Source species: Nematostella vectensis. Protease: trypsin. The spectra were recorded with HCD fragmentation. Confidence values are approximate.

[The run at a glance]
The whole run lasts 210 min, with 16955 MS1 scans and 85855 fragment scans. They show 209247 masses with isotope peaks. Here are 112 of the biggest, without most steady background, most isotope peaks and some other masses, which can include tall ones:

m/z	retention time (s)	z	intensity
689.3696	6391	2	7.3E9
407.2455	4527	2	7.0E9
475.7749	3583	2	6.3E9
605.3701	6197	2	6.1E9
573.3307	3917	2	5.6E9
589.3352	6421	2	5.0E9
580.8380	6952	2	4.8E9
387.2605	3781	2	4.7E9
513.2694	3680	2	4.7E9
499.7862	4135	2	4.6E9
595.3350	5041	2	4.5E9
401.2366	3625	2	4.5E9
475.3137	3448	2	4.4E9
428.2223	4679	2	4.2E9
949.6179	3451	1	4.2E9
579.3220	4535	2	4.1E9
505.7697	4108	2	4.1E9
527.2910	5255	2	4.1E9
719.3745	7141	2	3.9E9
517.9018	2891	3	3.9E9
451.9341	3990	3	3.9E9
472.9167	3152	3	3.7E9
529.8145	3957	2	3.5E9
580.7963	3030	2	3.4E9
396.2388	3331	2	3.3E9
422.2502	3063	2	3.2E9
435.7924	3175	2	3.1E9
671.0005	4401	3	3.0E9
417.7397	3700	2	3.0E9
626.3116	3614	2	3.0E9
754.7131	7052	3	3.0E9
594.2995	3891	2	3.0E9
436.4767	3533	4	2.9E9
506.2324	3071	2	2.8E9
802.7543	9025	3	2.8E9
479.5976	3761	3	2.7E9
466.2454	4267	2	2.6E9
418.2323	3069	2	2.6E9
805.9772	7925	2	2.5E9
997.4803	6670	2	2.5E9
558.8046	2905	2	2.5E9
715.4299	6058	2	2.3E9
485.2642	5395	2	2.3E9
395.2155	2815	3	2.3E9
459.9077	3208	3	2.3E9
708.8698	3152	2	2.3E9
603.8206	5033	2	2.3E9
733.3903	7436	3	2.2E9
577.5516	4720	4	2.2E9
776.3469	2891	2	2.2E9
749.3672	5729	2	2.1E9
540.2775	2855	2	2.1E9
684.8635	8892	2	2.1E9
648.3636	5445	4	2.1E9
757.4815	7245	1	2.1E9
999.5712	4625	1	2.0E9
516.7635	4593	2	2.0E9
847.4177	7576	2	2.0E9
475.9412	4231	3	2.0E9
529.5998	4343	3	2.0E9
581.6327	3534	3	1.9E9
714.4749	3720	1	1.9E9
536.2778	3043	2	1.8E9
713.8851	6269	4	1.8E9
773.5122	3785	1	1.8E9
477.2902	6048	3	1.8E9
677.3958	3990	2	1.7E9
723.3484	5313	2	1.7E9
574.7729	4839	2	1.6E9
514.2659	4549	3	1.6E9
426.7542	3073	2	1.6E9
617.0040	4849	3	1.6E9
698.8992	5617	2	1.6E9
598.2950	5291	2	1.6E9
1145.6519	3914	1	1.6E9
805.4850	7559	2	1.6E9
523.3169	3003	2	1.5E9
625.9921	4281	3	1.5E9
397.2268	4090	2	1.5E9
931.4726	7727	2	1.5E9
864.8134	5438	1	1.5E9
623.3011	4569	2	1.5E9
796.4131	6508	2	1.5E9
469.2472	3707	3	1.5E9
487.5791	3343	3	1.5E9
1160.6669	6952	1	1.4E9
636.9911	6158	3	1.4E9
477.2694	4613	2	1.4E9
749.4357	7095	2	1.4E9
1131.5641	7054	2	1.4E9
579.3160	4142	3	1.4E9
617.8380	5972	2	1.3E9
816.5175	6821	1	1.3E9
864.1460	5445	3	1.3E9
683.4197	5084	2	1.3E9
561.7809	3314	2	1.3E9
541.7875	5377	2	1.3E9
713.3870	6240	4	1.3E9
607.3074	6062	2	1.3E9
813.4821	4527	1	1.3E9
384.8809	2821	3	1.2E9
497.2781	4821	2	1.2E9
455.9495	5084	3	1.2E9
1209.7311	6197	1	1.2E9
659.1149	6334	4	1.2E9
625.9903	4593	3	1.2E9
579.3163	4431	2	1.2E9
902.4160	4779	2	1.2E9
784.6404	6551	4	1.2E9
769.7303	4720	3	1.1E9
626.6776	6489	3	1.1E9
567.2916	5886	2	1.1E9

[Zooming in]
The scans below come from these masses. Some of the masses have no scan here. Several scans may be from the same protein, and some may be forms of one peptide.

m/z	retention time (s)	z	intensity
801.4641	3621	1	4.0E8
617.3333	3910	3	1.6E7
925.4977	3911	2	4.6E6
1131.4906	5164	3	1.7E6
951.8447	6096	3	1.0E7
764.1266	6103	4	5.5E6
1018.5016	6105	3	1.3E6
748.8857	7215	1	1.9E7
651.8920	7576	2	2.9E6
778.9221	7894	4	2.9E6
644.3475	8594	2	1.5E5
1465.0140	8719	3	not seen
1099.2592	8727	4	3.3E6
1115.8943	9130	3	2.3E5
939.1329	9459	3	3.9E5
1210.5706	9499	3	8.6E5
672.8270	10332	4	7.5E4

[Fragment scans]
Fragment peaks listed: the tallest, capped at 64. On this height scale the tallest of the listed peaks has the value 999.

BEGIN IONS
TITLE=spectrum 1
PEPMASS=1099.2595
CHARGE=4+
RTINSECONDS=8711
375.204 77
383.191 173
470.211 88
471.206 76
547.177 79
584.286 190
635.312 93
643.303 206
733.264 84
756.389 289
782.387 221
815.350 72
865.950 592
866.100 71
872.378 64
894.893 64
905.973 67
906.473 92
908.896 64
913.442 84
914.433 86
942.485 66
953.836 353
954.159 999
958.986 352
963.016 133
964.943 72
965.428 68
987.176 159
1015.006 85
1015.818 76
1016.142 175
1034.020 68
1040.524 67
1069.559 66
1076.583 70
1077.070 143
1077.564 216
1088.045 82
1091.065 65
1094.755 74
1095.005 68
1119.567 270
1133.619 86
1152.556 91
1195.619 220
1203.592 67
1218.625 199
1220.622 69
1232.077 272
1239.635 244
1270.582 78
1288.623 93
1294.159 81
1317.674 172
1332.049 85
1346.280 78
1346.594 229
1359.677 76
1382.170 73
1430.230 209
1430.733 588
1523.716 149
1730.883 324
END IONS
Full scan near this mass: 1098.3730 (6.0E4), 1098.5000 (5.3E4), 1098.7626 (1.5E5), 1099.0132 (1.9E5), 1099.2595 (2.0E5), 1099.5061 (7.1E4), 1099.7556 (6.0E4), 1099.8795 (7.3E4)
Rank 1: MPQNLSDMKDWPGEWIC(cam)EEQWPSTNIVSHLFSLC(cam)QK at M+3 (0.90)
Protein: Xaa-Pro dipeptidyl-peptidase C-terminal domain-containing protein (NEMVEDRAFT_v1g136834, A7SXL0)
Marked peaks: 471.206 = b4, 584.286 = b5, 635.312 = y5, 782.387 = y6, 815.350 = b14++, 865.950 = y15++, 958.986 = y16++, 964.943 = b16++, 1015.818 = y25+++, 1119.567 = y9, 1218.625 = y10, 1232.077 = y20++, 1288.623 = y21++, 1346.594 = b11, 1730.883 = y15

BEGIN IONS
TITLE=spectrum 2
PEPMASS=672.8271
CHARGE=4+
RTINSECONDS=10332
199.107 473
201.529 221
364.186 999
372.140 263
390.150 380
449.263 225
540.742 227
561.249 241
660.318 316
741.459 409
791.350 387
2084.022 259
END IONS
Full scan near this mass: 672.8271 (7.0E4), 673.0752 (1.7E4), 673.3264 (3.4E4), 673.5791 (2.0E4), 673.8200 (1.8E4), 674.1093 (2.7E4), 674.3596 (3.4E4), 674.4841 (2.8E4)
Rank 1: WTAMAVMLC(cam)LLENHTPNIPMPTF at M+1 (0.55)
Protein: ornithine carbamoyltransferase (NEMVEDRAFT_v1g182282, A7RV06), if the peptide is right
Marked peaks: 199.107 = internal TP, 364.186 = y3, 561.249 = b5, 660.318 = b6, 791.350 = b7

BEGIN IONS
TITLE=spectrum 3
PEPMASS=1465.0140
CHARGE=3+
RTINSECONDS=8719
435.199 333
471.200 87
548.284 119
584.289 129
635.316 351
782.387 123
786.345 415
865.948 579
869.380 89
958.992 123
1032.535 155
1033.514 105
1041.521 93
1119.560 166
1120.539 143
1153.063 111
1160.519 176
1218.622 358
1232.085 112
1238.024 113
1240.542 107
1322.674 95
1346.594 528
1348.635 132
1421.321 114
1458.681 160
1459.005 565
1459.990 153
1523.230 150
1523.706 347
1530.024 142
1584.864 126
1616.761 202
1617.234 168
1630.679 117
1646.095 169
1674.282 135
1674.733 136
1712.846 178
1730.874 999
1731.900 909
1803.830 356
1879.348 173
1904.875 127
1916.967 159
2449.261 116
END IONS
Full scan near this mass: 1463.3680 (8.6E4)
Rank 1: MPQNLSDMKDWPGEWIC(cam)EEQ(deam)WPSTNIVSHLFSLC(cam)QK at M+1 (0.80); else MPQNLSDMKDWPGEWIC(cam)EEQWPSTNIVSHLFSLC(cam)QK at M+2 (0.10)
The 1 Da shift has two readings: isotope or deamidation.
Protein: Xaa-Pro dipeptidyl-peptidase C-terminal domain-containing protein (NEMVEDRAFT_v1g136834, A7SXL0)
Marked peaks for the first candidate: 435.199 = y3, 471.200 = b4, 548.284 = y4, 584.289 = b5, 635.316 = y5, 782.387 = y6, 786.345 = b7, 865.948 = y15++, 958.992 = y16++, 1032.535 = y8, 1119.560 = y9, 1160.519 = b10, 1218.622 = y10, 1346.594 = b11, 1458.681 = p-H2O+++, 1459.005 = p-NH3+++, 1523.706 = y25++, 1616.761 = y26++, 1674.282 = y27++, 1712.846 = y15-H2O, 1730.874 = y15, 1803.830 = y29++, 1879.348 = b31++, 1904.875 = y31++, 1916.967 = y16

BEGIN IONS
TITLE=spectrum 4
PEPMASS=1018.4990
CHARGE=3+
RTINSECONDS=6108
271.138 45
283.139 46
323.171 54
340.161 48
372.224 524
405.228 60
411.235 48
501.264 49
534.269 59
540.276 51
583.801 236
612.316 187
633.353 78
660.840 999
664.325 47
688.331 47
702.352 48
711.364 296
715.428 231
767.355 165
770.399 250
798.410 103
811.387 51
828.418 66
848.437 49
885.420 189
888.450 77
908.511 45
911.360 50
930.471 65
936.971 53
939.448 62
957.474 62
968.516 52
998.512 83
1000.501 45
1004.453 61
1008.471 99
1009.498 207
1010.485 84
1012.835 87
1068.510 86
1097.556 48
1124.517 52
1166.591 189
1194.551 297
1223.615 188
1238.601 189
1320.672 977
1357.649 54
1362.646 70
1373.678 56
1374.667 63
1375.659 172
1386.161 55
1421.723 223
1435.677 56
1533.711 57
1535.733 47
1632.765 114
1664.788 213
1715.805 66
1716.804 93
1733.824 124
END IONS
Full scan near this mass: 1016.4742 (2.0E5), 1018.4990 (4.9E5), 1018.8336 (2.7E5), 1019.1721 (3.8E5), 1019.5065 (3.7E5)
Rank 1: AIVGPWSHC(cam)WPANGVTPGPAIDHVEVMR (0.99)
Protein: Xaa-Pro dipeptidyl-peptidase C-terminal domain-containing protein (NEMVEDRAFT_v1g136834, A7SXL0)
Marked peaks: 271.138 = internal NGV, 283.139 = internal PAN, 323.171 = internal PGPA, 340.161 = internal PANG, 405.228 = y3, 534.269 = y4, 540.276 = internal PANGVT, 583.801 = y10++, 612.316 = y11++, 660.840 = y12++, 702.352 = y13-H2O++, 711.364 = y13++, 767.355 = b14++, 770.399 = y6, 848.437 = b8, 885.420 = y7, 930.471 = y18++, 998.512 = y8, 1008.471 = b9, 1012.835 = p-NH3+++, 1166.591 = y10, 1194.551 = b10, 1223.615 = y11, 1320.672 = y12, 1362.646 = b12, 1374.667 = b26++, 1421.723 = y13, 1533.711 = b14, 1632.765 = b15, 1715.805 = b16-H2O, 1716.804 = b16-NH3, 1733.824 = b16

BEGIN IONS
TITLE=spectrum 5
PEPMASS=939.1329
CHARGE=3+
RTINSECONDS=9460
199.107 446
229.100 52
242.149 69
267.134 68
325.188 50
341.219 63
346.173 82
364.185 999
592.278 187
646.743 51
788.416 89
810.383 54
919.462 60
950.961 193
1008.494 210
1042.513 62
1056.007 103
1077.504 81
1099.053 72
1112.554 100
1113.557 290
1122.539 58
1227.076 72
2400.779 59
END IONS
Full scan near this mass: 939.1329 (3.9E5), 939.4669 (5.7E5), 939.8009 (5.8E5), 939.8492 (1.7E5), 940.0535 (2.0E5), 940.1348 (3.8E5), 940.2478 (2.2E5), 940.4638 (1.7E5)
Rank 1: KWTAMAVMLC(cam)LLENHTPNIPMPTF (0.90)
Protein: ornithine carbamoyltransferase (NEMVEDRAFT_v1g182282, A7RV06)
Marked peaks: 199.107 = internal TP, 229.100 = internal PM, 267.134 = y2, 325.188 = internal PNI, 346.173 = y3-H2O, 364.185 = y3, 592.278 = y5, 788.416 = b7, 919.462 = b8, 1056.007 = b18++, 1112.554 = b19++

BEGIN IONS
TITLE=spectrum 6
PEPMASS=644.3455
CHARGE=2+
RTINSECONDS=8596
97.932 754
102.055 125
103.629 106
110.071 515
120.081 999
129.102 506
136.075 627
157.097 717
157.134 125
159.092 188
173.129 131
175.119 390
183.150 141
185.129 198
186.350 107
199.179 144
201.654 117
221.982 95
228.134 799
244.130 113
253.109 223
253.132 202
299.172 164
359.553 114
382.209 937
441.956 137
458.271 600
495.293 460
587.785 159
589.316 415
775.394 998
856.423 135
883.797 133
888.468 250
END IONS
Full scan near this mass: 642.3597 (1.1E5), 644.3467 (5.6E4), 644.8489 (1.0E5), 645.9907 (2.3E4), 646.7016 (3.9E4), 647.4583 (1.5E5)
Rank 1: (carb)-LAATLWMPSVR (0.90)
Protein: Xaa-Pro dipeptidyl-peptidase C-terminal domain-containing protein (NEMVEDRAFT_v1g136834, A7SXL0)
Marked peaks: 129.102 = a1, 157.097 = b1, 159.092 = W immonium, 175.119 = y1, 228.134 = b2, 244.130 = internal AAT, 299.172 = b3, 382.209 = b4-H2O, 458.271 = y4, 495.293 = b5-H2O, 589.316 = y5, 775.394 = y6, 888.468 = y7

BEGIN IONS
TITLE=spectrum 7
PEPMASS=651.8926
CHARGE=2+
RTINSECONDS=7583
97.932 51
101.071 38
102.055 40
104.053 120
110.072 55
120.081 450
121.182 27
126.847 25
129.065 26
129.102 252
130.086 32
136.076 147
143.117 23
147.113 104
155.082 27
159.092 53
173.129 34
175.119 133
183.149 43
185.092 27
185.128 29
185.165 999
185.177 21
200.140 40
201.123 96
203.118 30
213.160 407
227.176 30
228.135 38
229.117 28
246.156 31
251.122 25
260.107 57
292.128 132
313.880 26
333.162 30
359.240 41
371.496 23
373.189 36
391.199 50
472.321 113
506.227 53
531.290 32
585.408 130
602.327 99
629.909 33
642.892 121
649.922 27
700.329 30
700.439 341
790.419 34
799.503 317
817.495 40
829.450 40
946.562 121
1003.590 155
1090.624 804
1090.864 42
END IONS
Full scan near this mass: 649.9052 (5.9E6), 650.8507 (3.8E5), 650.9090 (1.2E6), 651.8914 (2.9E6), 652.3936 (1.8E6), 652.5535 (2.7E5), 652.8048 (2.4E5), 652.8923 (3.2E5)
Rank 1: VLSGFVDIILAR (0.99)
Protein: ornithine carbamoyltransferase (NEMVEDRAFT_v1g182282, A7RV06)
Marked peaks: 120.081 = F immonium, 173.129 = internal LS-CO, 175.119 = y1, 185.128 = internal LA, 185.165 = a2, 201.123 = internal LS, 213.160 = b2, 227.176 = internal II, 229.117 = internal DI, 246.156 = y2, 292.128 = internal SGF, 359.240 = y3, 391.199 = internal SGFV, 472.321 = y4, 585.408 = y5, 642.892 = p-H2O++, 700.439 = y6, 799.503 = y7, 946.562 = y8, 1003.590 = y9, 1090.624 = y10

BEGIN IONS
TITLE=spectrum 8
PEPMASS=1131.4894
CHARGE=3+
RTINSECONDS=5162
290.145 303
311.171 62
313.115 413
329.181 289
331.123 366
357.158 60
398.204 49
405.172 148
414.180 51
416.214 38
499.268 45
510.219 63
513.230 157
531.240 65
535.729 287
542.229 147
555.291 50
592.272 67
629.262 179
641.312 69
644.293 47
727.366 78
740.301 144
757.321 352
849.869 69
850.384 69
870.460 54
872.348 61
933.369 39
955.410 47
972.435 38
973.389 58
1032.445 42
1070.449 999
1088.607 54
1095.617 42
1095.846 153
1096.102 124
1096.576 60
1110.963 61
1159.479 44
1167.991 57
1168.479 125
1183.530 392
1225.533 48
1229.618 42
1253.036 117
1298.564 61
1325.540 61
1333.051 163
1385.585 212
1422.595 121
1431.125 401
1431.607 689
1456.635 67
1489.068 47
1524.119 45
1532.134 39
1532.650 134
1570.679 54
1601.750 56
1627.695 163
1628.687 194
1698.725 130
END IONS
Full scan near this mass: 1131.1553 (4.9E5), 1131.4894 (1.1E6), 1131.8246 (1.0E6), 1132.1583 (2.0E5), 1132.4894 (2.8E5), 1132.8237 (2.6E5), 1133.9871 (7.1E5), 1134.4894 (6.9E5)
Rank 1: SIQSDPVC(cam)GINGGYNMAGNASDLPTDQSHDDR at M+1 (0.98)
Protein: Xaa-Pro dipeptidyl-peptidase C-terminal domain-containing protein (NEMVEDRAFT_v1g136834, A7SXL0)
Marked peaks: 290.145 = y2, 311.171 = b3-H2O, 313.115 = internal QSD-H2O, 329.181 = b3, 331.123 = internal QSD, 357.158 = internal PVC(cam), 398.204 = b4-H2O, 405.172 = y3, 414.180 = internal PVC(cam)G, 416.214 = b4, 513.230 = b5-H2O, 531.240 = b5, 535.729 = y9++, 542.229 = y4, 592.272 = y10++, 629.262 = y5, 727.366 = b7, 740.301 = y6-NH3, 757.321 = y6, 849.869 = y16++, 872.348 = y7, 973.389 = y8, 1070.449 = y9, 1110.963 = y21++, 1159.479 = y22-NH3++, 1167.991 = y22++, 1183.530 = y10, 1253.036 = y24++, 1298.564 = y11, 1333.051 = y25++, 1385.585 = y12, 1422.595 = y27-NH3++, 1431.125 = y27++, 1431.607 = b14-NH3, 1456.635 = y13, 1532.134 = y29++, 1570.679 = y14, 1627.695 = y15, 1628.687 = y15 iso1, 1698.725 = y16

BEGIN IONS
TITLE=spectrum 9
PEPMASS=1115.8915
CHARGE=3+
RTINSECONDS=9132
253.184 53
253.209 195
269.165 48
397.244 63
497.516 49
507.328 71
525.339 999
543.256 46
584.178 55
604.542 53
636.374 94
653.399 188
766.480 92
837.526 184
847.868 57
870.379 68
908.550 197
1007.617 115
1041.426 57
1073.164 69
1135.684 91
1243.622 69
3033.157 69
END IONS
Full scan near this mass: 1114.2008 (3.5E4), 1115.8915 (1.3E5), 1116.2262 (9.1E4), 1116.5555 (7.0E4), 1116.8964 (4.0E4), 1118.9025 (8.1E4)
Rank 1: QEWSNGSVGMLGMSWGGFNALQVAALQPPALK at M+1 (0.55)
Protein: Xaa-Pro dipeptidyl-peptidase C-terminal domain-containing protein (NEMVEDRAFT_v1g136834, A7SXL0), if the peptide is right
Marked peaks: 525.339 = y5, 636.374 = y6-NH3, 653.399 = y6, 766.480 = y7, 837.526 = y8, 870.379 = b8-H2O, 908.550 = y9, 1007.617 = y10, 1135.684 = y11

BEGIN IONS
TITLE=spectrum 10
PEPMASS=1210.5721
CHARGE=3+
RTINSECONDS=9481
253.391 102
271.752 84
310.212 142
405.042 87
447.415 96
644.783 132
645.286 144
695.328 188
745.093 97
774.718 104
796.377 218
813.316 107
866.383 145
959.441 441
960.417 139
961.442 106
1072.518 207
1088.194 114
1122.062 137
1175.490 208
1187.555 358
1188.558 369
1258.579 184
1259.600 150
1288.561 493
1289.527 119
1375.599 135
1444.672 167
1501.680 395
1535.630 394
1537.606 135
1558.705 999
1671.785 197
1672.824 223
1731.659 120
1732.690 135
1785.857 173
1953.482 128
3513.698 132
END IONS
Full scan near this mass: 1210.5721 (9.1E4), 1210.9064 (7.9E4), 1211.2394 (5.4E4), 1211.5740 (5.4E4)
Rank 1: HASIC(cam)EDFSQISC(cam)PVLLIGGWADLYTNC(cam)VFR at M+1 (0.99)
Protein: Xaa-Pro dipeptidyl-peptidase C-terminal domain-containing protein (NEMVEDRAFT_v1g136834, A7SXL0)
Marked peaks: 310.212 = internal PVL, 644.783 = b11++, 645.286 = b11++ iso1, 695.328 = y5, 796.377 = y6, 813.316 = b7, 866.383 = b15++, 959.441 = y7, 1072.518 = y8, 1175.490 = b10, 1187.555 = y9, 1188.558 = y9 iso1, 1258.579 = y10, 1288.561 = b11, 1375.599 = b12, 1444.672 = y11, 1501.680 = y12, 1535.630 = b13, 1558.705 = y13, 1671.785 = y14

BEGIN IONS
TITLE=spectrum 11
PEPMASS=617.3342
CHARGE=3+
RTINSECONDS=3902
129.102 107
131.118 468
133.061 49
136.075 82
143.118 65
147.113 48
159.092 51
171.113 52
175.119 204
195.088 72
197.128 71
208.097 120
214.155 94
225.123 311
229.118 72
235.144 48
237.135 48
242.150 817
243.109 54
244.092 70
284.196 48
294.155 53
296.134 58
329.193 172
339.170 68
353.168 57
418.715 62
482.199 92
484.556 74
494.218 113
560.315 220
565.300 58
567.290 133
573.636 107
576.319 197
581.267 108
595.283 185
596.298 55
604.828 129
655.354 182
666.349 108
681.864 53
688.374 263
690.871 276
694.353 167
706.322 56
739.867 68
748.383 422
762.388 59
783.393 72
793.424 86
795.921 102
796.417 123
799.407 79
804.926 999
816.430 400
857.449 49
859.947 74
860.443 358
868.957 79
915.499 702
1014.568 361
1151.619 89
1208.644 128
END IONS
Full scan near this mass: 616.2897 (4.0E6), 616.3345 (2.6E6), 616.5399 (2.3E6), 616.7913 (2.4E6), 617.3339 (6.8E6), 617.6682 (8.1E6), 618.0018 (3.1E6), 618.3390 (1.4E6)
Rank 1: IQLDATGHVVQQGNTLR (0.99)
Protein: Xaa-Pro dipeptidyl-peptidase C-terminal domain-containing protein (NEMVEDRAFT_v1g136834, A7SXL0)
Marked peaks: 175.119 = y1, 195.088 = internal GH, 214.155 = a2, 225.123 = b2-NH3, 229.118 = internal LD, 237.135 = internal HV, 242.150 = b2, 294.155 = internal GHV, 296.134 = internal TGH, 418.715 = b8++, 560.315 = y5, 576.319 = y10++, 604.828 = y11++, 655.354 = y12++, 681.864 = y13-H2O++, 688.374 = y6, 690.871 = y13++, 739.867 = y14-NH3++, 748.383 = y14++, 795.921 = y15-H2O++, 796.417 = y15-NH3++, 799.407 = y7-NH3, 804.926 = y15++, 816.430 = y7, 859.947 = y16-H2O++, 860.443 = y16-NH3++, 868.957 = y16++, 915.499 = y8, 1014.568 = y9, 1151.619 = y10, 1208.644 = y11

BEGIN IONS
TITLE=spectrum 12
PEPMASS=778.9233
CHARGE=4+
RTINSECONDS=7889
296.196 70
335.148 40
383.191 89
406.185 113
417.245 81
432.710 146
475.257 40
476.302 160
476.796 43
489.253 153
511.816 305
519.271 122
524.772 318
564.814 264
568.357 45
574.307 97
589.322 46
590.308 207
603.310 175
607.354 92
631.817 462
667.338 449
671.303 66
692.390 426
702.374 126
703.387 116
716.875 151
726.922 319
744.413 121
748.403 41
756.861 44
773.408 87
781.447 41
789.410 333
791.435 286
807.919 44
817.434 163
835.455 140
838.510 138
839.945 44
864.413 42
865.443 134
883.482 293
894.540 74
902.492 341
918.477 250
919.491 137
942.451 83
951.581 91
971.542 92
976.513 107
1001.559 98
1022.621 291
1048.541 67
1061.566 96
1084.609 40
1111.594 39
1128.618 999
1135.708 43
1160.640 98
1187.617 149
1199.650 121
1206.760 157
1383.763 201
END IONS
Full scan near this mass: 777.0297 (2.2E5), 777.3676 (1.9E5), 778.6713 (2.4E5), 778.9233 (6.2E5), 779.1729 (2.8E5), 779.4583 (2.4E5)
Rank 1: LAVSPSYFPVVWPSPTPTTLNIHYGVLR at M+1 (0.90)
Protein: Xaa-Pro dipeptidyl-peptidase C-terminal domain-containing protein (NEMVEDRAFT_v1g136834, A7SXL0)
Marked peaks: 589.322 = y16+++, 607.354 = y5, 692.390 = y12++, 744.413 = y6, 791.435 = y14++, 865.443 = b8, 883.482 = y16++, 971.542 = y8, 976.513 = y17++, 1061.566 = b10, 1084.609 = y9, 1160.640 = b11, 1383.763 = y12

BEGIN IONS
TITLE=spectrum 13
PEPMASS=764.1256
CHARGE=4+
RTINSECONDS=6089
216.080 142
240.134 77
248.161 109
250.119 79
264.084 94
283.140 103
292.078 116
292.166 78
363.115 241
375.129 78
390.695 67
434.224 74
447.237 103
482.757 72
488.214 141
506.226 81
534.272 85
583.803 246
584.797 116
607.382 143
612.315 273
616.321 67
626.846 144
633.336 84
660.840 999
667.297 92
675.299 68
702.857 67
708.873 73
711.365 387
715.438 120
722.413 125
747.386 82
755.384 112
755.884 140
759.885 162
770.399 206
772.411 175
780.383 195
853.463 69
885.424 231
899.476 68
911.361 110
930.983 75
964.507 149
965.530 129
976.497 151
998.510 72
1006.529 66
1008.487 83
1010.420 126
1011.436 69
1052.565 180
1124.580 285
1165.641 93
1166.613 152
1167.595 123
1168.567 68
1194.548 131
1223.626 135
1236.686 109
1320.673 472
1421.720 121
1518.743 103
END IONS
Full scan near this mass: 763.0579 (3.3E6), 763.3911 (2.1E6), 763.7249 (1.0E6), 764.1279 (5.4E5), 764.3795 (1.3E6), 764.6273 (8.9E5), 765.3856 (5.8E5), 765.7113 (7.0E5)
The same neutral mass as scan 4, in a different charge state and at about the same time. The peaks in common include that scan's y8, y10++, y11, y11++, y12, y12++, y13 and y13++.
Rank 1: AIVGPWSHC(cam)WPANGVTPGPAIDHVEVMR (0.90)
Protein: Xaa-Pro dipeptidyl-peptidase C-terminal domain-containing protein (NEMVEDRAFT_v1g136834, A7SXL0)
Marked peaks: 283.140 = internal PAN, 534.272 = y4, 583.803 = y10++, 612.315 = y11++, 633.336 = y5, 660.840 = y12++, 702.857 = y13-NH3++, 711.365 = y13++, 770.399 = y6, 885.424 = y7, 998.510 = y8, 1194.548 = b10, 1223.626 = y11, 1320.673 = y12, 1421.720 = y13

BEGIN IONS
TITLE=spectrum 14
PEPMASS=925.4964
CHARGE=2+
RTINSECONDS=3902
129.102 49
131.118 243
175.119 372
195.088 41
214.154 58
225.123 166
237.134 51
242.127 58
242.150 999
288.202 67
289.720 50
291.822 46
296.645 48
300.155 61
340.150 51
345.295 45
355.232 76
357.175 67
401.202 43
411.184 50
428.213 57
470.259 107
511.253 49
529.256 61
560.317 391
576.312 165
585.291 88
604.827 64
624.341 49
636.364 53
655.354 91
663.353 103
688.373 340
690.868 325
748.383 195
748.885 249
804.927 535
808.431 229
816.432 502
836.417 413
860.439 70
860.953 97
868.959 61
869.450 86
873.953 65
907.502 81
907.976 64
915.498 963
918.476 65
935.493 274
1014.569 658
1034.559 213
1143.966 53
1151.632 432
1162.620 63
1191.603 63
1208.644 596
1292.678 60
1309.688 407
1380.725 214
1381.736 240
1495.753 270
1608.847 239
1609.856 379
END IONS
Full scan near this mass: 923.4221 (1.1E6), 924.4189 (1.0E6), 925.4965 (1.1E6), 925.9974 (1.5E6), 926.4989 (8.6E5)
Same neutral mass as scan 11, at another charge and at about the same time. The peaks in common include that scan's y10++, y11, y11++, y12++, y13++, y14++, y15++ and y16++.
Rank 1: IQLDATGHVVQQGNTLR (0.99)
Protein: Xaa-Pro dipeptidyl-peptidase C-terminal domain-containing protein (NEMVEDRAFT_v1g136834, A7SXL0)
Marked peaks: 175.119 = y1, 195.088 = internal GH, 214.154 = a2, 225.123 = b2-NH3, 237.134 = internal HV, 242.150 = b2, 288.202 = y2, 300.155 = internal LDA, 355.232 = b3, 357.175 = internal QLD, 401.202 = internal LDAT, 428.213 = internal QLDA, 470.259 = b4, 560.317 = y5, 576.312 = y10++, 604.827 = y11++, 624.341 = b6-H2O, 655.354 = y12++, 688.373 = y6, 690.868 = y13++, 748.383 = y14++, 748.885 = y14++ iso1, 804.927 = y15++, 808.431 = a8, 816.432 = y7, 836.417 = b8, 860.439 = y16-NH3++, 868.959 = y16++, 907.502 = a9, 915.498 = y8, 918.476 = b9-NH3, 935.493 = b9, 1014.569 = y9, 1034.559 = b10, 1151.632 = y10, 1162.620 = b11, 1191.603 = y11-NH3, 1208.644 = y11, 1292.678 = y12-NH3, 1309.688 = y12, 1380.725 = y13, 1381.736 = y13 iso1, 1495.753 = y14, 1608.847 = y15, 1609.856 = y15 iso1

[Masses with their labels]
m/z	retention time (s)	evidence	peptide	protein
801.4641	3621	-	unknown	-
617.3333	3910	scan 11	IQLDATGHVVQQGNTLR	Xaa-Pro dipeptidyl-peptidase C-terminal domain-containing protein (A7SXL0)
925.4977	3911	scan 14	IQLDATGHVVQQGNTLR	Xaa-Pro dipeptidyl-peptidase C-terminal domain-containing protein (A7SXL0)
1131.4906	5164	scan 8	SIQSDPVC(cam)GINGGYNMAGNASDLPTDQSHDDR at M+1	Xaa-Pro dipeptidyl-peptidase C-terminal domain-containing protein (A7SXL0)
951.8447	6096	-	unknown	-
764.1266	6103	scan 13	AIVGPWSHC(cam)WPANGVTPGPAIDHVEVMR	Xaa-Pro dipeptidyl-peptidase C-terminal domain-containing protein (A7SXL0)
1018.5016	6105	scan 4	AIVGPWSHC(cam)WPANGVTPGPAIDHVEVMR	Xaa-Pro dipeptidyl-peptidase C-terminal domain-containing protein (A7SXL0)
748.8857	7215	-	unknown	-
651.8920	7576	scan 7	VLSGFVDIILAR	ornithine carbamoyltransferase (A7RV06)
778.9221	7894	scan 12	LAVSPSYFPVVWPSPTPTTLNIHYGVLR at M+1	Xaa-Pro dipeptidyl-peptidase C-terminal domain-containing protein (A7SXL0)
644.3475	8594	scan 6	(carb)-LAATLWMPSVR	Xaa-Pro dipeptidyl-peptidase C-terminal domain-containing protein (A7SXL0)
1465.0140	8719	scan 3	MPQNLSDMKDWPGEWIC(cam)EEQ(deam)WPSTNIVSHLFSLC(cam)QK at M+1 (uncertain)	Xaa-Pro dipeptidyl-peptidase C-terminal domain-containing protein (A7SXL0)
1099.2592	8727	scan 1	MPQNLSDMKDWPGEWIC(cam)EEQWPSTNIVSHLFSLC(cam)QK at M+3	Xaa-Pro dipeptidyl-peptidase C-terminal domain-containing protein (A7SXL0)
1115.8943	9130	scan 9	QEWSNGSVGMLGMSWGGFNALQVAALQPPALK at M+1 (uncertain)	Xaa-Pro dipeptidyl-peptidase C-terminal domain-containing protein (A7SXL0), if the peptide is right
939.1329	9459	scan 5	KWTAMAVMLC(cam)LLENHTPNIPMPTF	ornithine carbamoyltransferase (A7RV06)
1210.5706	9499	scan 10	HASIC(cam)EDFSQISC(cam)PVLLIGGWADLYTNC(cam)VFR at M+1	Xaa-Pro dipeptidyl-peptidase C-terminal domain-containing protein (A7SXL0)
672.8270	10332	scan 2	WTAMAVMLC(cam)LLENHTPNIPMPTF at M+1 (uncertain)	ornithine carbamoyltransferase (A7RV06), if the peptide is right

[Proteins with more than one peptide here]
- Scans 1, 3, 4, 6, 8, 10, 11, 12, 13 and 14: 7 peptides of Xaa-Pro dipeptidyl-peptidase C-terminal domain-containing protein (NEMVEDRAFT_v1g136834, A7SXL0). These scans cover residues 20-30, 223-253, 264-291, 320-355, 377-408 and 490-534 of its 536 residues. Scan 9 may belong here too.
- Scans 5 and 7: 2 peptides of ornithine carbamoyltransferase (NEMVEDRAFT_v1g182282, A7RV06). These scans cover residues 145-156 and 346-369 of its 369 residues. Scan 2 may belong here too.